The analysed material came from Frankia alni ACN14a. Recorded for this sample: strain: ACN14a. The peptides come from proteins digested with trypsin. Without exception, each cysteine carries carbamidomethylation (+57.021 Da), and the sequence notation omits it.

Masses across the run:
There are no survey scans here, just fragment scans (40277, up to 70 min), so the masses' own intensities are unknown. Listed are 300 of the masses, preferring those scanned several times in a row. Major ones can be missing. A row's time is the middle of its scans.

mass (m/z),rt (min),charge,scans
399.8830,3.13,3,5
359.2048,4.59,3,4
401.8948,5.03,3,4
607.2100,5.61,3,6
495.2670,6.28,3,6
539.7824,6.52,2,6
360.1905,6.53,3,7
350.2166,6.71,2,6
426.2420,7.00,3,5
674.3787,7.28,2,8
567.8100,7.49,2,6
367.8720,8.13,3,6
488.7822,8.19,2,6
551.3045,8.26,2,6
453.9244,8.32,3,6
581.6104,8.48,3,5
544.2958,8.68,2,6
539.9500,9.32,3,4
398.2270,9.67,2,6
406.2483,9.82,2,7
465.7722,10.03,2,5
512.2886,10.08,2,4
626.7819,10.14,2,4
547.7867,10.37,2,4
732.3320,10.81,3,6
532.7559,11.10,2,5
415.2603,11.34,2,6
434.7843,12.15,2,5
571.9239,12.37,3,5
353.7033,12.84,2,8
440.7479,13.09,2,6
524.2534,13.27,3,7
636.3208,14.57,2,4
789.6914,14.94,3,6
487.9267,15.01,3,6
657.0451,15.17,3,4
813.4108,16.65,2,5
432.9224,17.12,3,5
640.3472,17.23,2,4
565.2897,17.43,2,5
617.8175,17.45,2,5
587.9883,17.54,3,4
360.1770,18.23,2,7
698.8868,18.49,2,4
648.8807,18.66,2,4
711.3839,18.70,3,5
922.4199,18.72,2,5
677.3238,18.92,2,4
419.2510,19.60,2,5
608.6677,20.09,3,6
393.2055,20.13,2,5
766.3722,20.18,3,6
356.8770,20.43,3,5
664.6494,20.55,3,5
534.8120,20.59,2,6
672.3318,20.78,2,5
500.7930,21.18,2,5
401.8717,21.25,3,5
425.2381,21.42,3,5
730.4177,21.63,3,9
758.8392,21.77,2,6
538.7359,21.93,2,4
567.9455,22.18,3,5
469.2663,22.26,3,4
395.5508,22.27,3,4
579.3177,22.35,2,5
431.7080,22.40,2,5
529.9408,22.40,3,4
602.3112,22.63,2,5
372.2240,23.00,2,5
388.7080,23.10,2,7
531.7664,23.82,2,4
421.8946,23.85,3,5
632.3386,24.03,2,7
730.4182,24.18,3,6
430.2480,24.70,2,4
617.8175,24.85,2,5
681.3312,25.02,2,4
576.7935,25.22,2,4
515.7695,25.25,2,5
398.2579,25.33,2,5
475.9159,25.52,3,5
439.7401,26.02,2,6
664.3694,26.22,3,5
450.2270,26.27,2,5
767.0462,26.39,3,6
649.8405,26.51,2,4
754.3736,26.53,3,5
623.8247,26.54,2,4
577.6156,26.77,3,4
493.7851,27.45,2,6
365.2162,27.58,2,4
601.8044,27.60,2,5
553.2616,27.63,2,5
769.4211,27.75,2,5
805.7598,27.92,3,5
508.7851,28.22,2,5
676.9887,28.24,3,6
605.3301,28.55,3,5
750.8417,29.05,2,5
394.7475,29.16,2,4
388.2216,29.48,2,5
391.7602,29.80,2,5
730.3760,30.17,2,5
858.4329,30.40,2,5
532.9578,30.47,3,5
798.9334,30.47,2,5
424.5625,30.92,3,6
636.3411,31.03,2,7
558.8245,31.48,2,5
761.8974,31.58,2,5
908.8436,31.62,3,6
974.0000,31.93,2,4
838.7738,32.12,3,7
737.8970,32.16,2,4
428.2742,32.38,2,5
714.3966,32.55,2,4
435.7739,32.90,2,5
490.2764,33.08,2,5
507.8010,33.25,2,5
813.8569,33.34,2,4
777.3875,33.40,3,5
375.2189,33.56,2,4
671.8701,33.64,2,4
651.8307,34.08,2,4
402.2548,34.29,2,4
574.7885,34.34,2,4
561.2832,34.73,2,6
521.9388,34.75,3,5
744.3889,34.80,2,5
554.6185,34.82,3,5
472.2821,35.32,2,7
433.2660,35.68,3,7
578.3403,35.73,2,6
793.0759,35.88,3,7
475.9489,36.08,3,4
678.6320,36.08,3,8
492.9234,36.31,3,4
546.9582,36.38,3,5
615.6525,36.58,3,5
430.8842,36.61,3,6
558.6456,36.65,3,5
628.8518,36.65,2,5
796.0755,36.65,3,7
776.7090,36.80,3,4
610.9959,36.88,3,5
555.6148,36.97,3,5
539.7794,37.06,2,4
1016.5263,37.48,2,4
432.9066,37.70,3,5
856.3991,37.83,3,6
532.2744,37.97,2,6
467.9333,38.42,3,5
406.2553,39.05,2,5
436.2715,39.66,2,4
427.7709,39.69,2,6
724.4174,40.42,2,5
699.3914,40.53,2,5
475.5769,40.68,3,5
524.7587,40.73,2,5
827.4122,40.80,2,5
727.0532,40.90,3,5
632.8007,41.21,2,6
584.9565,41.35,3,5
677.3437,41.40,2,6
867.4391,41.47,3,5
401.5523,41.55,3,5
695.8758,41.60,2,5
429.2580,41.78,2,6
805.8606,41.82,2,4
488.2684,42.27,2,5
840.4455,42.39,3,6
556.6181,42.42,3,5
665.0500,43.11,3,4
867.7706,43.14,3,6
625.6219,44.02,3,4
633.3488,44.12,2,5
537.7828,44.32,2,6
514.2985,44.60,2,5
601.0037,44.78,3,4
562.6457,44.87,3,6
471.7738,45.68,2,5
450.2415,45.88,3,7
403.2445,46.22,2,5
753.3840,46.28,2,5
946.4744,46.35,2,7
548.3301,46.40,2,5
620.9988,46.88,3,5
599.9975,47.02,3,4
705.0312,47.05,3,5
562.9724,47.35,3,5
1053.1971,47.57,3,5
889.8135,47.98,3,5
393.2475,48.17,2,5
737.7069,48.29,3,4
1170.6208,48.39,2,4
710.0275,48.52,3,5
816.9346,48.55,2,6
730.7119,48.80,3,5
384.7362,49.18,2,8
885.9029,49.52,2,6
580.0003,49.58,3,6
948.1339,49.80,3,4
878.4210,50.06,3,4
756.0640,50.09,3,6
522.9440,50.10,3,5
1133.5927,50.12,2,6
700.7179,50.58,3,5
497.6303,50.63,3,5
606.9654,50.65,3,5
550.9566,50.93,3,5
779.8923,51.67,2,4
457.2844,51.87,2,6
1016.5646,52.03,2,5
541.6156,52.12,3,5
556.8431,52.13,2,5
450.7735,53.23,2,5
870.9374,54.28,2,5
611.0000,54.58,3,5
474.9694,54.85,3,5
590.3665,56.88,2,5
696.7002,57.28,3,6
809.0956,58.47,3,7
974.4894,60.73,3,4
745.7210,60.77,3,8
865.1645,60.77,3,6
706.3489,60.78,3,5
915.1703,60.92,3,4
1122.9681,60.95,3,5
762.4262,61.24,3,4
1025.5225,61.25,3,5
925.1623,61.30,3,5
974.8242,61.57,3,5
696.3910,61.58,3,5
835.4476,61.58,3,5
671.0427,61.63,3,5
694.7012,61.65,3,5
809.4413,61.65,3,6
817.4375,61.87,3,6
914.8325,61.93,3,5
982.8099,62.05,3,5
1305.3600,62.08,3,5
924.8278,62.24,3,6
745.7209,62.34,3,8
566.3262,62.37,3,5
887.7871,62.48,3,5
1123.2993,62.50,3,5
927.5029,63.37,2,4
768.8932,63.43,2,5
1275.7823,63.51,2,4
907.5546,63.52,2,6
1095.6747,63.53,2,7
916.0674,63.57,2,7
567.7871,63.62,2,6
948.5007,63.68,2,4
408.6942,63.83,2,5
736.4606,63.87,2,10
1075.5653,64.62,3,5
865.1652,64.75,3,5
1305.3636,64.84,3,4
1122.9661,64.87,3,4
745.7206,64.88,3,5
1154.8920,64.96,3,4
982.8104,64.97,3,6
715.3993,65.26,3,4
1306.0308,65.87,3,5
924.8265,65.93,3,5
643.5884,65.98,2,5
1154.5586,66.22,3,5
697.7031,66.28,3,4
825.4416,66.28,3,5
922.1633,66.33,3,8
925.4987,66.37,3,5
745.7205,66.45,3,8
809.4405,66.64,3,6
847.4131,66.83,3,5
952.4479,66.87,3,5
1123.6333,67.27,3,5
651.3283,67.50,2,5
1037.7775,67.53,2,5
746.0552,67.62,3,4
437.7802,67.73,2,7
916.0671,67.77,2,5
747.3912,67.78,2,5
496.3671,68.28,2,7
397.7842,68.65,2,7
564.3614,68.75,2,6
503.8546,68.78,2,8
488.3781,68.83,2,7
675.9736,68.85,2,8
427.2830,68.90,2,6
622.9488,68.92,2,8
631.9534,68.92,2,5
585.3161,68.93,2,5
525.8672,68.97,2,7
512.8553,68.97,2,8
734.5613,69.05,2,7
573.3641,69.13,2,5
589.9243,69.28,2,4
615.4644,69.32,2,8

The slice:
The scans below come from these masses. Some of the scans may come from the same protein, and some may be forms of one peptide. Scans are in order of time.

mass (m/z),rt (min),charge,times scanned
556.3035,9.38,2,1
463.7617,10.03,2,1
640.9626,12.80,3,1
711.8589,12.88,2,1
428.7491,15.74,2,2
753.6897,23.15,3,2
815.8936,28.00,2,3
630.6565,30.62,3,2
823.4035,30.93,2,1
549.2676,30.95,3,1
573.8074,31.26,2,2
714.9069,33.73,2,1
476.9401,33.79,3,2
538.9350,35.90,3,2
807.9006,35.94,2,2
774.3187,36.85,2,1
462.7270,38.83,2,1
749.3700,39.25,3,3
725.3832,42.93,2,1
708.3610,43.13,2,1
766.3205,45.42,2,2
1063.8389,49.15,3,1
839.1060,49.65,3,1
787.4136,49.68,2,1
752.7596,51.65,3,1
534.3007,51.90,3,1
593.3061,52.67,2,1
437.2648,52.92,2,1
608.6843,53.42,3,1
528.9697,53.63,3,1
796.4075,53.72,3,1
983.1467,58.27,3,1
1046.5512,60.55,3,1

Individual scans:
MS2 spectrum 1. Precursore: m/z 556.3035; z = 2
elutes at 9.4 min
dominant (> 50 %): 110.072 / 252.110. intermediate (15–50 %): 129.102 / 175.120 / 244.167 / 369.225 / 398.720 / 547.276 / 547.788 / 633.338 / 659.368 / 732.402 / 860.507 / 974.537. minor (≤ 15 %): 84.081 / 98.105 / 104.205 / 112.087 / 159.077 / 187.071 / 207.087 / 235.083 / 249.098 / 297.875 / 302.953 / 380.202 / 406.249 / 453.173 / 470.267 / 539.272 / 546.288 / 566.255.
Peaks accounted for: 110.072 -> imm. H, 252.110 -> b2, 633.338 -> y5, 732.402 -> y6, 860.507 -> y7, 974.537 -> y8, 547.788 -> precursor-NH3++, 369.225 -> y3, 175.120 -> y1, 235.083 -> b2-NH3, 380.202 -> b3, 470.267 -> y4, 84.081 -> imm. K-NH3, 112.087 -> imm. R-NH3
Top candidate: HNKVYTPPR [near certain]
From: 4Fe-4S ferredoxin-type domain-containing protein (FRAAL6636, Q0RBC7)

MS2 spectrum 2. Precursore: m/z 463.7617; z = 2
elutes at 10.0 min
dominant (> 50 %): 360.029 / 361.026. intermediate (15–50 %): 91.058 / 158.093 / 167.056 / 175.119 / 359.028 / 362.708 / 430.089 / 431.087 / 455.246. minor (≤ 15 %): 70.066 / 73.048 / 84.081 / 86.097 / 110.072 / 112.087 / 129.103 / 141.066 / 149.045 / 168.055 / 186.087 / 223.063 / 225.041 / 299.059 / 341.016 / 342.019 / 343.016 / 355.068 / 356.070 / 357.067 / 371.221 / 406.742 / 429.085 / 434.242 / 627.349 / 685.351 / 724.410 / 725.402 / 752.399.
Peaks accounted for: 175.119 -> y1, 158.093 -> a2, 362.708 -> y6-NH3++, 455.246 -> precursor-NH3++, 371.221 -> y6++, 724.410 -> y6-NH3, 70.066 -> imm. P, 186.087 -> b2, 86.097 -> imm. L/I, 406.742 -> y7++, 112.087 -> imm. R-NH3, 752.399 -> b7, 627.349 -> y5-NH3
Top candidate: NAPARLER [toss-up]
From: 4Fe-4S ferredoxin-type domain-containing protein (FRAAL6636, Q0RBC7), if the peptide is right

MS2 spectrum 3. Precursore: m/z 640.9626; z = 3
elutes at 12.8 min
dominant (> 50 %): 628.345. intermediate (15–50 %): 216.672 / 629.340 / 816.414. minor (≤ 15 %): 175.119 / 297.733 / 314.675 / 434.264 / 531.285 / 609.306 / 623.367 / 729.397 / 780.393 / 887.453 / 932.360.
Peaks accounted for: 628.345 -> y6, 816.414 -> y8, 932.360 -> b9, 175.119 -> y1, 729.397 -> y7, 531.285 -> y5, 887.453 -> y9, 314.675 -> y6++
Top candidate: NDRDSETGGTASTPSTAPR picked at isotope +1 [very likely]
From: histidine kinase (FRAAL1148, Q0RRK7)

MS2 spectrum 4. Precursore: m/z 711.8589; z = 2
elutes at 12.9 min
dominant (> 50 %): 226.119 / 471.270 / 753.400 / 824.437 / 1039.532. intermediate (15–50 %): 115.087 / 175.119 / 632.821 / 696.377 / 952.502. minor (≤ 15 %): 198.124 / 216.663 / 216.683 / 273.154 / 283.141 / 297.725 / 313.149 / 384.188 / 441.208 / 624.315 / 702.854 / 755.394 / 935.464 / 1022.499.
Peaks accounted for: 753.400 -> y7, 824.437 -> y8, 1039.532 -> y10, 226.119 -> int PQ, 471.270 -> y4, 952.502 -> y9, 696.377 -> y6, 175.119 -> y1, 632.821 -> y12++, 313.149 -> int PQS, 702.854 -> precursor-H2O++, 624.315 -> y12-NH3++, 283.141 -> int GPQ, 384.188 -> b4, 935.464 -> y9-NH3, 198.124 -> int PQ-CO, 1022.499 -> y10-NH3, 441.208 -> int PQSQ
Top candidate: TGPQSQAGPQPQAR [near certain]
From: histidine kinase (FRAAL1148, Q0RRK7)

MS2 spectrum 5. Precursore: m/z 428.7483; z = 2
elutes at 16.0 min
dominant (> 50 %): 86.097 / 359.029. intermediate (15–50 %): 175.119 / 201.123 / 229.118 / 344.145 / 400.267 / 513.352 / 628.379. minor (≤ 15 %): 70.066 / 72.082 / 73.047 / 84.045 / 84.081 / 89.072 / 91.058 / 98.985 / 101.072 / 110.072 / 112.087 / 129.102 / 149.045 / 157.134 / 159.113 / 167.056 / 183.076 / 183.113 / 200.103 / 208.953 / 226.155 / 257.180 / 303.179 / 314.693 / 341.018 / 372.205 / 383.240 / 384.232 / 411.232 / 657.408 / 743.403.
Peaks accounted for: 86.097 -> imm. L/I, 400.267 -> y3, 175.119 -> y1, 344.145 -> b3, 201.123 -> a2, 513.352 -> y4, 628.379 -> y5, 229.118 -> b2, 372.205 -> y6++, 314.693 -> y5++, 70.066 -> imm. P, 743.403 -> y6, 257.180 -> y4++, 226.155 -> int PK, 383.240 -> y3-NH3, 84.081 -> imm. K-NH3, 112.087 -> imm. R-NH3
Top candidate: LDDLPKR [near certain]
From: 4Fe-4S ferredoxin-type domain-containing protein (FRAAL6636, Q0RBC7)

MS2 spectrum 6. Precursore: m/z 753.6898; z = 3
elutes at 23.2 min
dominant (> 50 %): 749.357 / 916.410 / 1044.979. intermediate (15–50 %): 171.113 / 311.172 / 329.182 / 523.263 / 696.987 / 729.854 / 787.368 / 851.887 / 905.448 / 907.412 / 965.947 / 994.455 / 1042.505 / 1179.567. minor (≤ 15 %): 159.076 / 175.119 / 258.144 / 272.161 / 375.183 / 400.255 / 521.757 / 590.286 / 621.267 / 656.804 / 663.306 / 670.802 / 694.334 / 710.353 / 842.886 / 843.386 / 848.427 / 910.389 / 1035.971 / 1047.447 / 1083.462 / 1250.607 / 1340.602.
Peaks accounted for: 749.357 -> y7, 1044.979 -> y20++, 916.410 -> y17++, 905.448 -> y9, 994.455 -> y19++, 171.113 -> b2, 1042.505 -> y10, 729.854 -> y14++, 851.887 -> y16++, 1179.567 -> y11, 696.987 -> y20+++, 907.412 -> y17-H2O++, 523.263 -> y5, 329.182 -> b4, 787.368 -> y15++, 311.172 -> b4-H2O, 965.947 -> y18++, 521.757 -> y10++, 694.334 -> y13++, 1250.607 -> y12, 375.183 -> y7++, 272.161 -> b3, 258.144 -> int VTG, 159.076 -> int TG, 663.306 -> y19+++, 1035.971 -> y20-H2O++, 843.386 -> y16-H2O++ isotope, 848.427 -> y8, 175.119 -> y1, 590.286 -> y11++, 842.886 -> y16-H2O++
Top candidate: AVTGVEEDAHAHHGVPESGFGR [near certain]
From: 4Fe-4S ferredoxin-type domain-containing protein (FRAAL6636, Q0RBC7)

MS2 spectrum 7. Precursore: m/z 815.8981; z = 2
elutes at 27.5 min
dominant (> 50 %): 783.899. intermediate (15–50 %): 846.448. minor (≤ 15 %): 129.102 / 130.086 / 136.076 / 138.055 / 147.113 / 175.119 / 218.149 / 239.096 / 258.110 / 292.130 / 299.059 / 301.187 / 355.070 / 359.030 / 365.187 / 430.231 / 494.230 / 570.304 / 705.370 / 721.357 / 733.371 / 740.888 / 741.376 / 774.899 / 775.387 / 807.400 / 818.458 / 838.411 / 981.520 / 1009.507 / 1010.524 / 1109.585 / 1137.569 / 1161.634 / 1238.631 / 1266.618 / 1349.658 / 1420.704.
Peaks accounted for: 783.899 -> precursor-CH4SO++, 846.448 -> b7, 1009.507 -> b8, 1266.618 -> b10, 129.102 -> y1-H2O, 218.149 -> y2, 1137.569 -> b9, 147.113 -> y1, 136.076 -> imm. Y, 301.187 -> y3-CH4SO, 733.371 -> b6, 807.400 -> precursor-NH3++, 570.304 -> b5, 365.187 -> y3, 818.458 -> a7, 130.086 -> y1-NH3, 981.520 -> a8, 430.231 -> y4-CH4SO, 705.370 -> a6, 721.357 -> y6-CH4SO, 494.230 -> y4, 1349.658 -> b11-CH4SO
Top candidate: RLGNEYLYQEM[+15.9949]AK [near certain]
From: 4Fe-4S ferredoxin-type domain-containing protein (FRAAL6636, Q0RBC7)

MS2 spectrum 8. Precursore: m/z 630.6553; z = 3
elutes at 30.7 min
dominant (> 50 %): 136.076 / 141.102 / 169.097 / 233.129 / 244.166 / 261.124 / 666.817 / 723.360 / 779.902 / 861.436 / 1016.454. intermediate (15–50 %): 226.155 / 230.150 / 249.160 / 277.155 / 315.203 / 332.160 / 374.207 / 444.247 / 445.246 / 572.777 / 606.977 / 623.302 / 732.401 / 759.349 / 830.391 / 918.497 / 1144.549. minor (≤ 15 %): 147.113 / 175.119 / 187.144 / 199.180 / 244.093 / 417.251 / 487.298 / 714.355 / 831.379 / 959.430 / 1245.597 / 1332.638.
Peaks accounted for: 244.166 -> y2, 1016.454 -> y10, 723.360 -> y14++, 136.076 -> imm. Y, 779.902 -> y15++, 141.102 -> a2, 233.129 -> int PY-CO, 169.097 -> b2, 861.436 -> y16++, 261.124 -> int PY, 666.817 -> y13++, 332.160 -> b3, 374.207 -> int PYL, 830.391 -> y8, 249.160 -> int YL-CO, 606.977 -> y17+++, 315.203 -> y3, 277.155 -> int YL, 572.777 -> y11++, 445.246 -> b4, 226.155 -> y2-H2O, 759.349 -> y7, 1144.549 -> y11, 230.150 -> int TK, 444.247 -> y4, 623.302 -> y12++, 417.251 -> a4, 1332.638 -> y13, 147.113 -> y1, 1245.597 -> y12, 959.430 -> y9, 714.355 -> y14-H2O++
Top candidate: APYLLSTKGEAEGEEAPK [near certain]
From: 4Fe-4S ferredoxin-type domain-containing protein (FRAAL6636, Q0RBC7)

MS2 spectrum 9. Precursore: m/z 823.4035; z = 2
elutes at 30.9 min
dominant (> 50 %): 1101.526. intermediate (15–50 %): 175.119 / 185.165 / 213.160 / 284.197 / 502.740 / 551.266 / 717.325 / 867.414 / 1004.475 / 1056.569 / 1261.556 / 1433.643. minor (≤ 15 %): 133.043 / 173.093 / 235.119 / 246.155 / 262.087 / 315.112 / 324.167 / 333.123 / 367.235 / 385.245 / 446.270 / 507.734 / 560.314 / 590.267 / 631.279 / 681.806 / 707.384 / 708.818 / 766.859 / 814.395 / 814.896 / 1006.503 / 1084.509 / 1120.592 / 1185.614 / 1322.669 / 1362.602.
Peaks accounted for: 1101.526 -> y9, 213.160 -> b2, 185.165 -> a2, 867.414 -> y7, 551.266 -> y9++, 717.325 -> y12++, 502.740 -> y8++, 1261.556 -> y10, 1433.643 -> y12, 1004.475 -> y8, 284.197 -> b3, 175.119 -> y1, 707.384 -> y6, 681.806 -> y11++, 1362.602 -> y11, 766.859 -> y13++, 235.119 -> int PH, 315.112 -> int ATC-H2O, 133.043 -> imm. C(cam), 367.235 -> b4-H2O, 631.279 -> y10++, 814.896 -> precursor-H2O++ isotope, 385.245 -> b4, 708.818 -> y12-NH3++, 560.314 -> y5, 814.395 -> precursor-H2O++, 333.123 -> int ATC, 1084.509 -> y9-NH3, 173.093 -> int AT, 262.087 -> int TC, 446.270 -> y4, 246.155 -> y2
Top candidate: IVATCPHCFNSLAR [near certain]
From: 4Fe-4S ferredoxin-type domain-containing protein (FRAAL6636, Q0RBC7)
Apparently also in the isolation window: SVHHEPGSLADIVER [z=2] - 324.167 -> b3, 590.267 -> b5, 1056.569 -> y10, 1185.614 -> y11, 1322.669 -> y12

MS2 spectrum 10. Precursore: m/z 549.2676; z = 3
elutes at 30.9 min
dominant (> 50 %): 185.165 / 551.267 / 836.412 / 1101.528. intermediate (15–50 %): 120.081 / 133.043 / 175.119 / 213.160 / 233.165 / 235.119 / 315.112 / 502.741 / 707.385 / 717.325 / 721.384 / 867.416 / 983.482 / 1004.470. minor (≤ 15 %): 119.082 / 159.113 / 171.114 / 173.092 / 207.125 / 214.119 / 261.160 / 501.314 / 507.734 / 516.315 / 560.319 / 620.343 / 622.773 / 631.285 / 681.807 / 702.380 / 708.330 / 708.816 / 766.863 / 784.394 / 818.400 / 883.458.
The same neutral mass as scan 9, in a different charge state and at about the same time. Shared peaks include that scan's y8, y8++, y9, y9++, y10++, y11++, y12++ and y13++.
Peaks accounted for: 185.165 -> a2, 1101.528 -> y9, 551.267 -> y9++, 502.741 -> y8++, 867.416 -> y7, 717.325 -> y12++, 133.043 -> imm. C(cam), 213.160 -> b2, 120.081 -> imm. F, 175.119 -> y1, 235.119 -> int PH, 707.385 -> y6, 1004.470 -> y8, 766.863 -> y13++, 681.807 -> y11++, 631.285 -> y10++, 173.092 -> int AT, 622.773 -> y10-NH3++, 207.125 -> int PH-CO, 708.816 -> y12-NH3++, 560.319 -> y5, 171.114 -> int VA
Top candidate: IVATCPHCFNSLAR [near certain]
From: 4Fe-4S ferredoxin-type domain-containing protein (FRAAL6636, Q0RBC7)

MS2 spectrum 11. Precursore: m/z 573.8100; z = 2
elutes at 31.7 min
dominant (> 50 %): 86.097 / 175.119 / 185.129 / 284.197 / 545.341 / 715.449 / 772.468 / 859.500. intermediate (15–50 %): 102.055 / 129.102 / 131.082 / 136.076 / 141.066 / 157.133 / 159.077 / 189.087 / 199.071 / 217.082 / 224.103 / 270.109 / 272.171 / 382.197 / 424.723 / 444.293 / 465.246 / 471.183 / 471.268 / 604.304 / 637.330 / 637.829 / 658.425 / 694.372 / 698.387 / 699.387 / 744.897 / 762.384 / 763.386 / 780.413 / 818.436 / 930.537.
Peaks accounted for: 175.119 -> y1, 545.341 -> y5, 772.468 -> y8, 86.097 -> imm. L/I, 859.500 -> y9, 715.449 -> y7, 199.071 -> b2-H2O, 131.082 -> int SA-CO, 159.077 -> int SA, 270.109 -> b3-H2O, 930.537 -> y10, 444.293 -> y4, 658.425 -> y6, 217.082 -> b2, 102.055 -> a1, 189.087 -> a2, 471.183 -> b6-H2O, 141.066 -> int SA-H2O
Top candidate: ESASGGITAVVR [near certain]
From: histidine kinase (FRAAL1148, Q0RRK7)

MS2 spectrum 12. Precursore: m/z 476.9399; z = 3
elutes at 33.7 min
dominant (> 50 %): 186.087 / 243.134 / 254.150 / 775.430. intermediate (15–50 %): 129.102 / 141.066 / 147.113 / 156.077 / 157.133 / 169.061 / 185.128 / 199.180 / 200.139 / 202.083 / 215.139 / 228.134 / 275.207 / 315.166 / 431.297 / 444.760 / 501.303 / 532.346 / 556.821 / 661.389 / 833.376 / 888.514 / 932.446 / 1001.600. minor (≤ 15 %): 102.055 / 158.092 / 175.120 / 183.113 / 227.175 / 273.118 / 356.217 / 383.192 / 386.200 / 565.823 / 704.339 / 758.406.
Peaks accounted for: 186.087 -> b2, 775.430 -> y7, 243.134 -> int IE, 215.139 -> int IE-CO, 129.102 -> y1-H2O, 888.514 -> y8, 169.061 -> b2-NH3, 199.180 -> int LL-CO, 532.346 -> y5, 501.303 -> y9++, 200.139 -> int NI-CO, 1001.600 -> y9, 228.134 -> int NI, 661.389 -> y6, 444.760 -> y8++, 275.207 -> y2, 556.821 -> y10-H2O++, 431.297 -> y4, 147.113 -> y1, 758.406 -> y7-NH3, 356.217 -> int IEL, 102.055 -> imm. E, 227.175 -> int LL, 158.092 -> a2, 565.823 -> y10++
Top candidate: ANIELLNETGVKK [near certain]
From: 4Fe-4S ferredoxin-type domain-containing protein (FRAAL6636, Q0RBC7)

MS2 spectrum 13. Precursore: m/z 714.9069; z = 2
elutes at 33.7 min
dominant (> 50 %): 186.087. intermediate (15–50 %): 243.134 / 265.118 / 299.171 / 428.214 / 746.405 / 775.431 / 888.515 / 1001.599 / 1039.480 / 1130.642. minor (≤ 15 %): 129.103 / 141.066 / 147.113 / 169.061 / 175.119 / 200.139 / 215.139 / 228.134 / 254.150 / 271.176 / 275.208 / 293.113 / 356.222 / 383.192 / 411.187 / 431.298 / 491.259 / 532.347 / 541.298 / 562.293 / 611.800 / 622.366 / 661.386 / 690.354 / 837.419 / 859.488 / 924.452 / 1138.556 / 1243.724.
Same neutral mass as scan 12, in a different charge state and at about the same time. Recurring here: scan 12's y1, y2, y4, y5, y6, y7, y8 and y9.
Peaks accounted for: 186.087 -> b2, 1001.599 -> y9, 888.515 -> y8, 1130.642 -> y10, 775.431 -> y7, 299.171 -> b3, 428.214 -> b4, 243.134 -> int IE, 129.103 -> y1-H2O, 532.347 -> y5, 275.208 -> y2, 169.061 -> b2-NH3, 1243.724 -> y11, 200.139 -> int NI-CO, 411.187 -> b4-NH3, 147.113 -> y1, 271.176 -> a3, 622.366 -> y11++, 661.386 -> y6, 541.298 -> b5, 228.134 -> int NI, 215.139 -> int IE-CO, 431.298 -> y4
Top candidate: ANIELLNETGVKK [near certain]
From: 4Fe-4S ferredoxin-type domain-containing protein (FRAAL6636, Q0RBC7)
Apparently also in the isolation window: EYVDSFQATSAGR [z=2] - 175.119 -> y1, 293.113 -> b2, 491.259 -> y5, 562.293 -> y6, 690.354 -> y7, 837.419 -> y8, 924.452 -> y9, 1039.480 -> y10, 1138.556 -> y11

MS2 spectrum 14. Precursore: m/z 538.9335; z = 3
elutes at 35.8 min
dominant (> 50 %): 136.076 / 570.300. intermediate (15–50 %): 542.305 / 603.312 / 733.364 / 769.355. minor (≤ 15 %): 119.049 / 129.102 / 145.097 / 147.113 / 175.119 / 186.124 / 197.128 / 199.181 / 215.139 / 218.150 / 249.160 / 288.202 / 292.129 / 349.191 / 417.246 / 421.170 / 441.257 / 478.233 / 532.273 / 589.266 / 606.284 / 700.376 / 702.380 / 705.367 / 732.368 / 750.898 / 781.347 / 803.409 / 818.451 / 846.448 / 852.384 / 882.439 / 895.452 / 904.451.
Compared with scan 7, this peptide measures about 16.00 Da lighter. Recurring here: scan 7's b5, b6, b7, y1 and y2. Moved by the same mass: that scan's y3 to 349.191, y4 to 478.233.
Peaks accounted for: 136.076 -> imm. Y, 570.300 -> b5, 733.364 -> b6, 769.355 -> y6, 542.305 -> a5, 882.439 -> y7, 441.257 -> b4, 846.448 -> b7, 818.451 -> a7, 129.102 -> y1-H2O, 478.233 -> y4, 705.367 -> a6, 349.191 -> y3, 421.170 -> int YQE, 589.266 -> y5-NH3, 292.129 -> int YQ, 218.150 -> y2, 147.113 -> y1
Top candidate: RLGNEYLYQEMAK [very likely]
From: 4Fe-4S ferredoxin-type domain-containing protein (FRAAL6636, Q0RBC7)

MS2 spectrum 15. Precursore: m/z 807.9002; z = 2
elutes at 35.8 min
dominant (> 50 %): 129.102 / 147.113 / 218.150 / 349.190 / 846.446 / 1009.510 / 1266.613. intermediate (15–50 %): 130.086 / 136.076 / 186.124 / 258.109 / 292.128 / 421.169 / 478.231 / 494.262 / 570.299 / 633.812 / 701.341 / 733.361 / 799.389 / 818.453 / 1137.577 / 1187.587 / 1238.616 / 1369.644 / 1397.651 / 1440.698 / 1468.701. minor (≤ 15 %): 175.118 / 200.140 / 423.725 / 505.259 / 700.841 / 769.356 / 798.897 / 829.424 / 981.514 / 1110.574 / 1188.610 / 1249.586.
The same neutral mass as scan 14, at another charge and at about the same time. Shared peaks include that scan's b5, b6, b7, y1, y2, y3, y4 and y6.
Peaks accounted for: 846.446 -> b7, 1266.613 -> b10, 218.150 -> y2, 129.102 -> y1-H2O, 1009.510 -> b8, 147.113 -> y1, 349.190 -> y3, 136.076 -> imm. Y, 130.086 -> y1-NH3, 799.389 -> precursor-NH3++, 1468.701 -> b12, 1137.577 -> b9, 633.812 -> b10++, 1397.651 -> b11, 733.361 -> b6, 1440.698 -> a12, 1238.616 -> a10, 292.128 -> int YQ, 478.231 -> y4, 258.109 -> int QE, 570.299 -> b5, 818.453 -> a7, 421.169 -> int YQE, 981.514 -> a8, 769.356 -> y6, 200.140 -> y2-H2O, 423.725 -> b7++, 798.897 -> precursor-H2O++, 505.259 -> b8++, 829.424 -> b7-NH3, 1249.586 -> b10-NH3
Top candidate: RLGNEYLYQEMAK [near certain]
From: 4Fe-4S ferredoxin-type domain-containing protein (FRAAL6636, Q0RBC7)

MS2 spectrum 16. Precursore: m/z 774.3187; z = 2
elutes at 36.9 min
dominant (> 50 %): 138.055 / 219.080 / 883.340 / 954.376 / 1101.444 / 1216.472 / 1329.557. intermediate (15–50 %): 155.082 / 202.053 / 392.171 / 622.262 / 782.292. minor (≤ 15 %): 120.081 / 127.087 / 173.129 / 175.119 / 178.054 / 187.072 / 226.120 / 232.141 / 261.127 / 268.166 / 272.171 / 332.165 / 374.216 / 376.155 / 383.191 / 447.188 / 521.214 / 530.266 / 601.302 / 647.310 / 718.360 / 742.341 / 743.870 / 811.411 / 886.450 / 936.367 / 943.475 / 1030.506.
Peaks accounted for: 219.080 -> b2, 954.376 -> y8, 883.340 -> y7, 1101.444 -> y9, 1329.557 -> y11, 1216.472 -> y10, 782.292 -> y6, 622.262 -> y5, 155.082 -> b2-CH4SO, 392.171 -> y3, 175.119 -> y1, 447.188 -> b4, 332.165 -> b3, 261.127 -> int M[+15.9949]L, 120.081 -> imm. F, 232.141 -> y2, 521.214 -> y4, 383.191 -> b4-CH4SO, 936.367 -> y8-H2O, 376.155 -> int M[+15.9949]LD, 601.302 -> b6-CH4SO, 268.166 -> b3-CH4SO
Top candidate: AM[+15.9949]LDFATCTECGR [near certain]
From: 4Fe-4S ferredoxin-type domain-containing protein (FRAAL6636, Q0RBC7)

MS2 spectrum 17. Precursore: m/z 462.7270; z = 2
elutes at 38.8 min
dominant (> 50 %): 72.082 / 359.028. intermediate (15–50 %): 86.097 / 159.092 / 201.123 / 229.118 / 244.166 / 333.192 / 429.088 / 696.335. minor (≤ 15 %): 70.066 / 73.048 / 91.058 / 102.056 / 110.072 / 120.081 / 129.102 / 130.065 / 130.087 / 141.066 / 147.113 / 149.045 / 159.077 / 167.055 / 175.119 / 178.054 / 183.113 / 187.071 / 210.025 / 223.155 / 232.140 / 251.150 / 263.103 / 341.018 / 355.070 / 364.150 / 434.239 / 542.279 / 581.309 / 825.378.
Peaks accounted for: 72.082 -> imm. V, 201.123 -> a2, 333.192 -> y2, 696.335 -> y5, 159.092 -> imm. W, 229.118 -> b2, 120.081 -> imm. F, 147.113 -> y1, 102.056 -> imm. E, 434.239 -> y3, 581.309 -> y4, 129.102 -> y1-H2O, 825.378 -> y6, 364.150 -> int DFT, 130.087 -> y1-NH3, 263.103 -> int DF
Top candidate: VEDFTWK [near certain]
From: 4Fe-4S ferredoxin-type domain-containing protein (FRAAL6636, Q0RBC7)

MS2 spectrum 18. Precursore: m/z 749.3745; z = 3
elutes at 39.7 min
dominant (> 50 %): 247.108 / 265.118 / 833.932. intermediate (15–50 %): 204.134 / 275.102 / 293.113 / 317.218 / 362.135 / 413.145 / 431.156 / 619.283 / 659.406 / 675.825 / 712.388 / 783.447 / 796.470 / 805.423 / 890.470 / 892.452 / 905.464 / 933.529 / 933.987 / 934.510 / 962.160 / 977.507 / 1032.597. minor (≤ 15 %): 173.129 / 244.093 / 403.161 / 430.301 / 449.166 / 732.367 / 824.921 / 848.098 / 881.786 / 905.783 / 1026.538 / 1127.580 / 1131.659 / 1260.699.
Peaks accounted for: 833.932 -> y15++, 265.118 -> a2, 933.529 -> y8, 275.102 -> b2-H2O, 204.134 -> y2, 796.470 -> y7, 293.113 -> b2, 317.218 -> y3, 1032.597 -> y9, 977.507 -> y18++, 805.423 -> y14++, 362.135 -> b3-H2O, 890.470 -> y16++, 712.388 -> y12++, 659.406 -> y6, 933.987 -> y17++, 244.093 -> int GGE, 1131.659 -> y10, 449.166 -> b4-H2O, 1260.699 -> y11, 430.301 -> y4, 824.921 -> y15-H2O++
Top candidate: EYSSLGGEYEVVHHTQLLGK [near certain]
From: 4Fe-4S ferredoxin-type domain-containing protein (FRAAL6636, Q0RBC7)

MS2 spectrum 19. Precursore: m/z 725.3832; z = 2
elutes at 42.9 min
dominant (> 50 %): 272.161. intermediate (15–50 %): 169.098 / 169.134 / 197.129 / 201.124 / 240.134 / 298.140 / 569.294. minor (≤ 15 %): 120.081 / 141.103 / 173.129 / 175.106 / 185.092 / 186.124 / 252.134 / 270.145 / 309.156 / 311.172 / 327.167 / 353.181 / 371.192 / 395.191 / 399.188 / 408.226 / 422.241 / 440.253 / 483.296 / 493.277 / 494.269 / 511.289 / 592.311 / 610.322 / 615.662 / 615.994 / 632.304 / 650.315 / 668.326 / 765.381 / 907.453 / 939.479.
Peaks accounted for: 272.161 -> b3, 197.129 -> int PV, 169.134 -> int PV-CO, 240.134 -> int APA, 201.124 -> b2, 298.140 -> int PAE, 169.098 -> int AP, 569.294 -> y6, 511.289 -> b6, 175.106 -> y2, 173.129 -> a2, 493.277 -> b6-H2O, 371.192 -> int PATT, 939.479 -> y10, 440.253 -> b5, 422.241 -> b5-H2O, 270.145 -> int PAT, 141.103 -> int AP-CO, 399.188 -> int TPAE, 483.296 -> a6, 252.134 -> int PAT-H2O, 395.191 -> int PAEP, 408.226 -> int PAAPA, 311.172 -> int APAA
Top candidate: SLAPAAPATTPAEPVG [very likely]
From: 4Fe-4S ferredoxin-type domain-containing protein (FRAAL6636, Q0RBC7)

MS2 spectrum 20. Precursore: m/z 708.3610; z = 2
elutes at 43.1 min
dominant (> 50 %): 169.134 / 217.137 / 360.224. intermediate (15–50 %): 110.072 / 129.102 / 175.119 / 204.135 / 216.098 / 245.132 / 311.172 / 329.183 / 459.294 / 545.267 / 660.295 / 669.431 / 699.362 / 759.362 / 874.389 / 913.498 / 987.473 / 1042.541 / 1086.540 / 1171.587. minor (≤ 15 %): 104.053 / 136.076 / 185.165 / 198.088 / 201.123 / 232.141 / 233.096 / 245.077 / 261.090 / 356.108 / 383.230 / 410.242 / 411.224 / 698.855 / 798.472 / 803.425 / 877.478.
Peaks accounted for: 217.137 -> a2, 360.224 -> y4, 669.431 -> y7, 245.132 -> b2, 1171.587 -> y11, 129.102 -> y1-H2O, 204.135 -> y2, 1042.541 -> y10, 913.498 -> y9, 459.294 -> y5, 261.090 -> int ME, 104.053 -> imm. M, 798.472 -> y8, 245.077 -> int ED, 233.096 -> int ME-CO
Top candidate: LMEEDEPLVGVGK [near certain]
From: 4Fe-4S ferredoxin-type domain-containing protein (FRAAL6636, Q0RBC7)
Apparently also in the isolation window: QSLVLDVDSPEGR [z=2] - 175.119 -> y1, 216.098 -> b2, 232.141 -> y2, 329.183 -> b3, 545.267 -> y5, 660.295 -> y6, 759.362 -> y7, 874.389 -> y8, 987.473 -> y9, 1086.540 -> y10

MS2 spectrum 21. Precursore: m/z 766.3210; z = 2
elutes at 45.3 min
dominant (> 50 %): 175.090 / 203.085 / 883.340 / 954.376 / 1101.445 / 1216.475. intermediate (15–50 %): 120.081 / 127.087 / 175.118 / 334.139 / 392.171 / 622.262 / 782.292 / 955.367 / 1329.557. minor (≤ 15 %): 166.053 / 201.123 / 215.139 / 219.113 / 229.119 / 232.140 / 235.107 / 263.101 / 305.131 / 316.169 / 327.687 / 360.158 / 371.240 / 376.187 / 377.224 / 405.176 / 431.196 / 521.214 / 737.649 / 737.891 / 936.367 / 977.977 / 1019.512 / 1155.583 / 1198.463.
Relative to scan 16, this peptide measures about 16.00 Da lighter. Shared peaks include scan 16's y4, y5, y6, y7, y8, y9, y10 and y11. Moved by the same mass: that scan's b2 to 203.085, b3 to 316.169, b4 to 431.196.
Peaks accounted for: 883.340 -> y7, 954.376 -> y8, 203.085 -> b2, 175.090 -> a2, 1216.475 -> y10, 1101.445 -> y9, 782.292 -> y6, 1329.557 -> y11, 622.262 -> y5, 392.171 -> y3, 120.081 -> imm. F, 334.139 -> int DFA, 175.118 -> y1, 229.119 -> int LD, 360.158 -> int MLD, 431.196 -> b4, 521.214 -> y4, 232.140 -> y2, 316.169 -> b3, 376.187 -> int LDF, 263.101 -> int DF, 936.367 -> y8-H2O, 219.113 -> int FA, 201.123 -> int LD-CO, 1198.463 -> y10-H2O, 235.107 -> int DF-CO
Top candidate: AMLDFATCTECGR [near certain]
From: 4Fe-4S ferredoxin-type domain-containing protein (FRAAL6636, Q0RBC7)

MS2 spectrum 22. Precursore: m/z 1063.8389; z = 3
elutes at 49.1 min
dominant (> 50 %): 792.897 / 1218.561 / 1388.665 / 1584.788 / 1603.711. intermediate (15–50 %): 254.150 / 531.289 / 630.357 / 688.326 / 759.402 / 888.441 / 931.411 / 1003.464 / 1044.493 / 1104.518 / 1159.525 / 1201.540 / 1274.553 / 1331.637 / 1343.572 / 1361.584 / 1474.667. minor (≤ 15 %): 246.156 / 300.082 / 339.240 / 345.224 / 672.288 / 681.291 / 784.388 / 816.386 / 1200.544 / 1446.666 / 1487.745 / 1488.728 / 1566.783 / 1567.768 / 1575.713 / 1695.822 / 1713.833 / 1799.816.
Peaks accounted for: 1584.788 -> y15, 1603.711 -> b14, 1218.561 -> y11, 1388.665 -> y13, 792.897 -> y15++, 931.411 -> b8, 531.289 -> y5, 1104.518 -> y10, 888.441 -> y8, 1003.464 -> y9, 1361.584 -> b12, 1274.553 -> b11, 1343.572 -> b12-H2O, 1474.667 -> b13, 1044.493 -> b9, 688.326 -> b6, 254.150 -> int PVG, 1159.525 -> b10, 1331.637 -> y12, 630.357 -> y6, 759.402 -> y7, 1201.540 -> y11-NH3, 672.288 -> b12-H2O++, 1713.833 -> y16, 1575.713 -> a14, 1446.666 -> a13, 345.224 -> y3, 246.156 -> y2, 816.386 -> b7, 1799.816 -> b16, 1567.768 -> y15-NH3, 784.388 -> y15-NH3++, 1487.745 -> y14, 681.291 -> b12++, 1566.783 -> y15-H2O, 1200.544 -> y11-H2O, 1695.822 -> y16-H2O
Top candidate: LRDSTDQDIDDSIEPVGINTDEEVGEVAR picked at isotope +2 [near certain]
From: histidine kinase (FRAAL1148, Q0RRK7)

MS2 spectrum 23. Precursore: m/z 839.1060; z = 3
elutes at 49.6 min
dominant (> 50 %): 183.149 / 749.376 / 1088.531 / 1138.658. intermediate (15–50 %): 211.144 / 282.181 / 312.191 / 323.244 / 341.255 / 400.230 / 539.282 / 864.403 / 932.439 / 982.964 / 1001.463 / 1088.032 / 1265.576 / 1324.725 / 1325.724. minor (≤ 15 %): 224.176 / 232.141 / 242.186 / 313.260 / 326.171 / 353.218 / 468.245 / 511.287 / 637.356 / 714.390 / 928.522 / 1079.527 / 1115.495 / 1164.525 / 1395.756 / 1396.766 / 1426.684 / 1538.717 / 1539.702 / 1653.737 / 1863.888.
Peaks accounted for: 749.376 -> y6, 1088.531 -> y19++ isotope, 341.255 -> b3, 932.439 -> y16++, 1088.032 -> y19++, 323.244 -> b3-H2O, 312.191 -> int PIT, 211.144 -> b4-NH3++, 982.964 -> y17++, 1001.463 -> y8, 864.403 -> y7, 1265.576 -> y10, 313.260 -> a3, 1164.525 -> y9, 224.176 -> b2-H2O, 242.186 -> b2, 326.171 -> int PID, 1538.717 -> y13, 232.141 -> y2, 1653.737 -> y14, 1079.527 -> y19-NH3++, 637.356 -> int PITPID
Top candidate: KLVPITPIDSSVTYHDPCFLGR [near certain]
From: 4Fe-4S ferredoxin-type domain-containing protein (FRAAL6636, Q0RBC7)

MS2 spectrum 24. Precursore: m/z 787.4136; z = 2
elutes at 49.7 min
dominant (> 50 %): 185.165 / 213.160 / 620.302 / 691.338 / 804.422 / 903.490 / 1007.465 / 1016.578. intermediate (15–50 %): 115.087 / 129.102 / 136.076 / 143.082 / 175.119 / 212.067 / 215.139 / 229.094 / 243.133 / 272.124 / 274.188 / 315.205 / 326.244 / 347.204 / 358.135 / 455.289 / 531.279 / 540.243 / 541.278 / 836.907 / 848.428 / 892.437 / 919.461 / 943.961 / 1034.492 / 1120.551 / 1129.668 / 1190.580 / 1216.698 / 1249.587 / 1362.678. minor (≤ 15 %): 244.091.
Peaks accounted for: 804.422 -> y8, 903.490 -> y9, 620.302 -> y6, 691.338 -> y7, 1016.578 -> y10, 175.119 -> y1, 229.094 -> b2, 1216.698 -> y12, 358.135 -> b3, 347.204 -> y3, 1129.668 -> y11, 540.243 -> b5-H2O, 212.067 -> b2-NH3
Top candidate: NNESLLVLAGTDTAR [near certain]
From: histidine kinase (FRAAL1148, Q0RRK7)
Apparently also in the isolation window: LVLEIDGETVTETR [z=2] - 213.160 -> b2, 326.244 -> b3, 455.289 -> b4, 892.437 -> y8, 1007.465 -> y9, 1120.551 -> y10, 1249.587 -> y11, 1362.678 -> y12

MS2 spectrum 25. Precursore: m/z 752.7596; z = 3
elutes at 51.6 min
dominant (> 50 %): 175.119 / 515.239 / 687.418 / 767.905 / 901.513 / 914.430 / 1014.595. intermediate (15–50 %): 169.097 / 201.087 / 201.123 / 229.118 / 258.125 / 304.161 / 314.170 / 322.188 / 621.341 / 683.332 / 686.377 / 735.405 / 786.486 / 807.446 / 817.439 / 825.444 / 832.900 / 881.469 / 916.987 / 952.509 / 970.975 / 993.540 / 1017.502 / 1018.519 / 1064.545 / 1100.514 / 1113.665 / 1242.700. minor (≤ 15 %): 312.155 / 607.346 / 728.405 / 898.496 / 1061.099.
Peaks accounted for: 901.513 -> y8, 1014.595 -> y9, 687.418 -> y6, 175.119 -> y1, 786.486 -> y7, 735.405 -> b14++, 1113.665 -> y10, 1242.700 -> y11, 621.341 -> b12++
Top candidate: KLAGEAKESVEVLDVSQLLAR picked at isotope +1 [very likely]
From: 4Fe-4S ferredoxin-type domain-containing protein (FRAAL6636, Q0RBC7)

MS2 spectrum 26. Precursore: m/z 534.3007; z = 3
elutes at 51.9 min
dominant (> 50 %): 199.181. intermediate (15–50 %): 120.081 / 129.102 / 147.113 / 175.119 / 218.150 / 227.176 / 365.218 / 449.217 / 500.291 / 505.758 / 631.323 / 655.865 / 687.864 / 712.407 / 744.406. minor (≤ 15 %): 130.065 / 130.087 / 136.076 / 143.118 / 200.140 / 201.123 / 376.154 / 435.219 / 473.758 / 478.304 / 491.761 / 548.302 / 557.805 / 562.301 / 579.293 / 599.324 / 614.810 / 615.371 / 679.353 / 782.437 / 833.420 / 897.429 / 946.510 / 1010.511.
Peaks accounted for: 199.181 -> a2, 655.865 -> y11-CH4SO++, 687.864 -> y11++, 218.150 -> y2, 227.176 -> b2, 500.291 -> y8++, 129.102 -> y1-H2O, 712.407 -> y12-CH4SO++, 365.218 -> y3, 147.113 -> y1, 631.323 -> y10++, 744.406 -> y12++, 120.081 -> imm. F, 599.324 -> y10-CH4SO++, 130.087 -> y1-NH3, 562.301 -> b9++, 200.140 -> y2-H2O, 478.304 -> y4, 557.805 -> y9++, 376.154 -> int IM[+15.9949]D, 679.353 -> y11-NH3++, 201.123 -> y2-NH3
Top candidate: LLIM[+15.9949]DLRDHLFAK [near certain]
From: 4Fe-4S ferredoxin-type domain-containing protein (FRAAL6636, Q0RBC7)

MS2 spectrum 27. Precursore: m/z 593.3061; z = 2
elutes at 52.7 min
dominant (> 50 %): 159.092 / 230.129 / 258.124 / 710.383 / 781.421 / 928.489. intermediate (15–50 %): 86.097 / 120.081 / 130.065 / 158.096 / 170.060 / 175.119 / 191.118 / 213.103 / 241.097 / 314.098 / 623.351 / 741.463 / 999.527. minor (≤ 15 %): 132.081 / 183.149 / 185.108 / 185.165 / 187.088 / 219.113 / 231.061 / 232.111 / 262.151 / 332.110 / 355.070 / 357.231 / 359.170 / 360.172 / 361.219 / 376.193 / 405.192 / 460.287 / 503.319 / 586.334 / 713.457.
Peaks accounted for: 928.489 -> y8, 159.092 -> imm. W, 258.124 -> b2, 230.129 -> a2, 781.421 -> y7, 710.383 -> y6, 999.527 -> y9, 120.081 -> imm. F, 623.351 -> y5, 175.119 -> y1, 191.118 -> int AF-CO, 460.287 -> y4, 405.192 -> b3, 219.113 -> int AF, 361.219 -> y3, 262.151 -> y2
Top candidate: WAFASYVVSR [near certain]
From: 4Fe-4S ferredoxin-type domain-containing protein (FRAAL6636, Q0RBC7)

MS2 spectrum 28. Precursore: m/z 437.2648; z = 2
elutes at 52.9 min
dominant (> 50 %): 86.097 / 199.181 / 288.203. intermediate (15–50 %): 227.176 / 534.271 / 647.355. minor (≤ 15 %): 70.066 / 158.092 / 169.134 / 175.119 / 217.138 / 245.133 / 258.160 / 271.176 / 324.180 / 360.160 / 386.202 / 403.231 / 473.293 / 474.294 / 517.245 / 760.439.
Peaks accounted for: 86.097 -> imm. L/I, 199.181 -> a2, 288.203 -> y2, 647.355 -> y5, 227.176 -> b2, 534.271 -> y4, 175.119 -> y1, 403.231 -> y3, 760.439 -> y6, 360.160 -> int IMD, 217.138 -> int IM-CO, 271.176 -> y2-NH3, 386.202 -> y3-NH3, 158.092 -> y1-NH3, 245.133 -> int IM, 324.180 -> y5++, 517.245 -> y4-NH3
Top candidate: LLIMDLR [near certain]
From: 4Fe-4S ferredoxin-type domain-containing protein (FRAAL6636, Q0RBC7)

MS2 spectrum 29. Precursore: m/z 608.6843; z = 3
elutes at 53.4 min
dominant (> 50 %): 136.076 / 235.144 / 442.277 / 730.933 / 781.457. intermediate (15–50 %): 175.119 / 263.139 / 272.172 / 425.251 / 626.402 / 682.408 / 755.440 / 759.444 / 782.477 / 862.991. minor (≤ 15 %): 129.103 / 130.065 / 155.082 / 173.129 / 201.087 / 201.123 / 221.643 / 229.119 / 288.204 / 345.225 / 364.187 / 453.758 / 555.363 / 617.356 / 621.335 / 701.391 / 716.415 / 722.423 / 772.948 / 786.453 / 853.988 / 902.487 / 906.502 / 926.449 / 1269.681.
Peaks accounted for: 781.457 -> y14++, 730.933 -> y13++, 235.144 -> a2, 136.076 -> imm. Y, 442.277 -> y4, 263.139 -> b2, 862.991 -> y15++, 175.119 -> y1, 626.402 -> y6, 682.408 -> y12++, 425.251 -> y4-NH3, 755.440 -> y7, 221.643 -> y4++, 722.423 -> y13-NH3++, 853.988 -> y15-H2O++, 555.363 -> y5, 364.187 -> b3, 201.087 -> int EA, 288.204 -> y2, 1269.681 -> b11, 772.948 -> y14-NH3++, 345.225 -> y3, 155.082 -> int PG
Top candidate: VYTPPREILEAIPGIR [near certain]
From: 4Fe-4S ferredoxin-type domain-containing protein (FRAAL6636, Q0RBC7)

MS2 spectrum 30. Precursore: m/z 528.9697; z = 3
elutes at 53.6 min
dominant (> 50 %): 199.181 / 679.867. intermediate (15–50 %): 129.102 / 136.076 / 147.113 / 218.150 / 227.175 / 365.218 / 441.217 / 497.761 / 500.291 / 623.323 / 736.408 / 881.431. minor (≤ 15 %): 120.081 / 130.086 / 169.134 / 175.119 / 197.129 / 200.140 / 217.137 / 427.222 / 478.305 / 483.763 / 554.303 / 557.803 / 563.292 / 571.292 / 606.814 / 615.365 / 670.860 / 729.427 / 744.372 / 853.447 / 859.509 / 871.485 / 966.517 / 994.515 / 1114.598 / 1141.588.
Relative to scan 26, the neutral mass is about 15.99 Da lighter. Shared peaks include that scan's b2, y1, y2, y3, y4, y8++ and y9++. Moved by the same mass, divided by the ion's charge: scan 26's b9++ to 554.303, y10++ to 623.323, y11++ to 679.867, y12++ to 736.408.
Peaks accounted for: 199.181 -> a2, 679.867 -> y11++, 227.175 -> b2, 500.291 -> y8++, 218.150 -> y2, 129.102 -> y1-H2O, 365.218 -> y3, 147.113 -> y1, 623.323 -> y10++, 736.408 -> y12++, 130.086 -> y1-NH3, 120.081 -> imm. F, 557.803 -> y9++, 615.365 -> y5, 1114.598 -> y9, 200.140 -> y2-H2O, 670.860 -> y11-H2O++, 554.303 -> b9++, 478.305 -> y4
Top candidate: LLIMDLRDHLFAK [near certain]
From: 4Fe-4S ferredoxin-type domain-containing protein (FRAAL6636, Q0RBC7)

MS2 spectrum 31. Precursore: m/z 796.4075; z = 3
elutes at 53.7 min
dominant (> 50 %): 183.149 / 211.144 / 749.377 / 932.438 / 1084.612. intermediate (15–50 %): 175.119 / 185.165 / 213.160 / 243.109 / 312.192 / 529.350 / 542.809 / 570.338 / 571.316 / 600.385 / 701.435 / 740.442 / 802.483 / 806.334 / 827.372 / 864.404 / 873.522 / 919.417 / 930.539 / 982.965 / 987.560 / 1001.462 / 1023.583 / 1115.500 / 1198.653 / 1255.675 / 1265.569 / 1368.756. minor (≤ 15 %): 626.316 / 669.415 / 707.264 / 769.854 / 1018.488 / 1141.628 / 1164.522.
Against scan 23, this peptide measures about 128.10 Da lighter. Shared peaks include scan 23's y6, y7, y8, y9, y10, y16++ and y17++. Moved by the same mass: that scan's b3 to 213.160 (b2 here).
Peaks accounted for: 749.377 -> y6, 932.438 -> y16++, 312.192 -> int PIT, 185.165 -> a2, 982.965 -> y17++, 1001.462 -> y8, 1023.583 -> b10, 1265.569 -> y10, 827.372 -> y14++, 864.404 -> y7, 213.160 -> b2, 175.119 -> y1, 1368.756 -> b13-H2O, 1164.522 -> y9, 769.854 -> y13++
Top candidate: LVPITPIDSSVTYHDPCFLGR [near certain]
From: 4Fe-4S ferredoxin-type domain-containing protein (FRAAL6636, Q0RBC7)

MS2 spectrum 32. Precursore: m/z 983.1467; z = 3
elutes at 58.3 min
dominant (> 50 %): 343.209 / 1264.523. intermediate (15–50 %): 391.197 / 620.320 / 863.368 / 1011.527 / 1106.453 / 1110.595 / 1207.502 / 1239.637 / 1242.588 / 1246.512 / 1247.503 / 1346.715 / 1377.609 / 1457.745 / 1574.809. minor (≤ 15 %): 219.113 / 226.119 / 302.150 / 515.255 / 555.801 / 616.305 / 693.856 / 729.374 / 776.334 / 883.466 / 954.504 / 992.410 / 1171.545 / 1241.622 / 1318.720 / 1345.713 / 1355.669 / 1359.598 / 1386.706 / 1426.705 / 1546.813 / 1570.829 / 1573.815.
Peaks accounted for: 343.209 -> y3, 1264.523 -> y12, 1239.637 -> b12, 1457.745 -> b14, 863.368 -> y8, 620.320 -> b12++, 1110.595 -> b11, 1377.609 -> y13, 1207.502 -> y11, 1011.527 -> b10, 1247.503 -> y12-NH3, 1106.453 -> y10, 1246.512 -> y12-H2O, 1570.829 -> b15, 693.856 -> b13++, 992.410 -> y9, 1386.706 -> b13, 515.255 -> y5, 954.504 -> b9, 776.334 -> y7, 616.305 -> y6, 883.466 -> b8, 1359.598 -> y13-H2O, 555.801 -> b11++, 219.113 -> b2, 729.374 -> b14++
Top candidate: AFAELLHTAGVEFAILGTNESCTGDPAR [near certain]
From: 4Fe-4S ferredoxin-type domain-containing protein (FRAAL6636, Q0RBC7)

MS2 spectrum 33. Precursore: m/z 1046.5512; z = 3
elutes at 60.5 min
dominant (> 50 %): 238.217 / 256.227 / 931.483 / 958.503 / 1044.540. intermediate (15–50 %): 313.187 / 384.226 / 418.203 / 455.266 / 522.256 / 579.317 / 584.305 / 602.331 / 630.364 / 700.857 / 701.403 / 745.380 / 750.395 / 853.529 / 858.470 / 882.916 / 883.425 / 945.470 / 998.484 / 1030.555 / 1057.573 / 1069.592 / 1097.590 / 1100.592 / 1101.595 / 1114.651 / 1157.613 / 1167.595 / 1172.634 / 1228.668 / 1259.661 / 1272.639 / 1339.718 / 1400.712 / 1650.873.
Peaks accounted for: none made
Top candidate: unknown

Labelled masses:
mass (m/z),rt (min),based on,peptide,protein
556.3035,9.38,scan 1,HNKVYTPPR,4Fe-4S ferredoxin-type domain-containing protein (Q0RBC7)
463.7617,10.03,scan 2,NAPARLER (uncertain),"4Fe-4S ferredoxin-type domain-containing protein (Q0RBC7), if the peptide is right"
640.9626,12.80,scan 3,NDRDSETGGTASTPSTAPR picked at isotope +1,histidine kinase (Q0RRK7)
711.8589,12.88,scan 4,TGPQSQAGPQPQAR,histidine kinase (Q0RRK7)
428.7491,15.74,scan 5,LDDLPKR,4Fe-4S ferredoxin-type domain-containing protein (Q0RBC7)
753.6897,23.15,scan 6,AVTGVEEDAHAHHGVPESGFGR,4Fe-4S ferredoxin-type domain-containing protein (Q0RBC7)
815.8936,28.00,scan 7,RLGNEYLYQEM[+15.9949]AK,4Fe-4S ferredoxin-type domain-containing protein (Q0RBC7)
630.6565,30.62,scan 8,APYLLSTKGEAEGEEAPK,4Fe-4S ferredoxin-type domain-containing protein (Q0RBC7)
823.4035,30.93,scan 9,IVATCPHCFNSLAR,4Fe-4S ferredoxin-type domain-containing protein (Q0RBC7)
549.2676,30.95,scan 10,IVATCPHCFNSLAR,4Fe-4S ferredoxin-type domain-containing protein (Q0RBC7)
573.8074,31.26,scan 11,ESASGGITAVVR,histidine kinase (Q0RRK7)
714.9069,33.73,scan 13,ANIELLNETGVKK,4Fe-4S ferredoxin-type domain-containing protein (Q0RBC7)
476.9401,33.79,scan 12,ANIELLNETGVKK,4Fe-4S ferredoxin-type domain-containing protein (Q0RBC7)
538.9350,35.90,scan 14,RLGNEYLYQEMAK,4Fe-4S ferredoxin-type domain-containing protein (Q0RBC7)
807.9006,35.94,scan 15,RLGNEYLYQEMAK,4Fe-4S ferredoxin-type domain-containing protein (Q0RBC7)
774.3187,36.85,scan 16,AM[+15.9949]LDFATCTECGR,4Fe-4S ferredoxin-type domain-containing protein (Q0RBC7)
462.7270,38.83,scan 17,VEDFTWK,4Fe-4S ferredoxin-type domain-containing protein (Q0RBC7)
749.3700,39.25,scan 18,EYSSLGGEYEVVHHTQLLGK,4Fe-4S ferredoxin-type domain-containing protein (Q0RBC7)
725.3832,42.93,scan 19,SLAPAAPATTPAEPVG,4Fe-4S ferredoxin-type domain-containing protein (Q0RBC7)
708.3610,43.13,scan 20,LMEEDEPLVGVGK,4Fe-4S ferredoxin-type domain-containing protein (Q0RBC7)
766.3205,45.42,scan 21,AMLDFATCTECGR,4Fe-4S ferredoxin-type domain-containing protein (Q0RBC7)
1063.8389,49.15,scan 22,LRDSTDQDIDDSIEPVGINTDEEVGEVAR picked at isotope +2,histidine kinase (Q0RRK7)
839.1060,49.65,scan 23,KLVPITPIDSSVTYHDPCFLGR,4Fe-4S ferredoxin-type domain-containing protein (Q0RBC7)
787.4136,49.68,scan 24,NNESLLVLAGTDTAR,histidine kinase (Q0RRK7)
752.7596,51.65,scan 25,KLAGEAKESVEVLDVSQLLAR picked at isotope +1,4Fe-4S ferredoxin-type domain-containing protein (Q0RBC7)
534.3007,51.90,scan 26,LLIM[+15.9949]DLRDHLFAK,4Fe-4S ferredoxin-type domain-containing protein (Q0RBC7)
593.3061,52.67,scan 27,WAFASYVVSR,4Fe-4S ferredoxin-type domain-containing protein (Q0RBC7)
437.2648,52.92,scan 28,LLIMDLR,4Fe-4S ferredoxin-type domain-containing protein (Q0RBC7)
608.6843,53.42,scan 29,VYTPPREILEAIPGIR,4Fe-4S ferredoxin-type domain-containing protein (Q0RBC7)
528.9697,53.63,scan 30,LLIMDLRDHLFAK,4Fe-4S ferredoxin-type domain-containing protein (Q0RBC7)
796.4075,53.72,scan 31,LVPITPIDSSVTYHDPCFLGR,4Fe-4S ferredoxin-type domain-containing protein (Q0RBC7)
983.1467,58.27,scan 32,AFAELLHTAGVEFAILGTNESCTGDPAR,4Fe-4S ferredoxin-type domain-containing protein (Q0RBC7)
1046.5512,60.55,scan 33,unassigned,-

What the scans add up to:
- Scans 1, 5, 6, 7, 8, 9, 10, 12, 13, 14, 15, 16, 17, 18, 19, 20, 21, 23, 25, 26, 27, 28, 29, 30, 31 and 32: 20 peptides of 4Fe-4S ferredoxin-type domain-containing protein (FRAAL6636, Q0RBC7). These scans cover residues 38-44, 183-192, 260-292, 310-362, 498-585, 591-631 and 697-733 of its 733 residues. Scan 2 may belong here too.
- Scans 3, 4, 11, 22 and 24: 5 peptides of histidine kinase (FRAAL1148, Q0RRK7). These scans cover residues 419-447, 521-535, 669-680, 818-836 and 1052-1065 of its 1358 residues.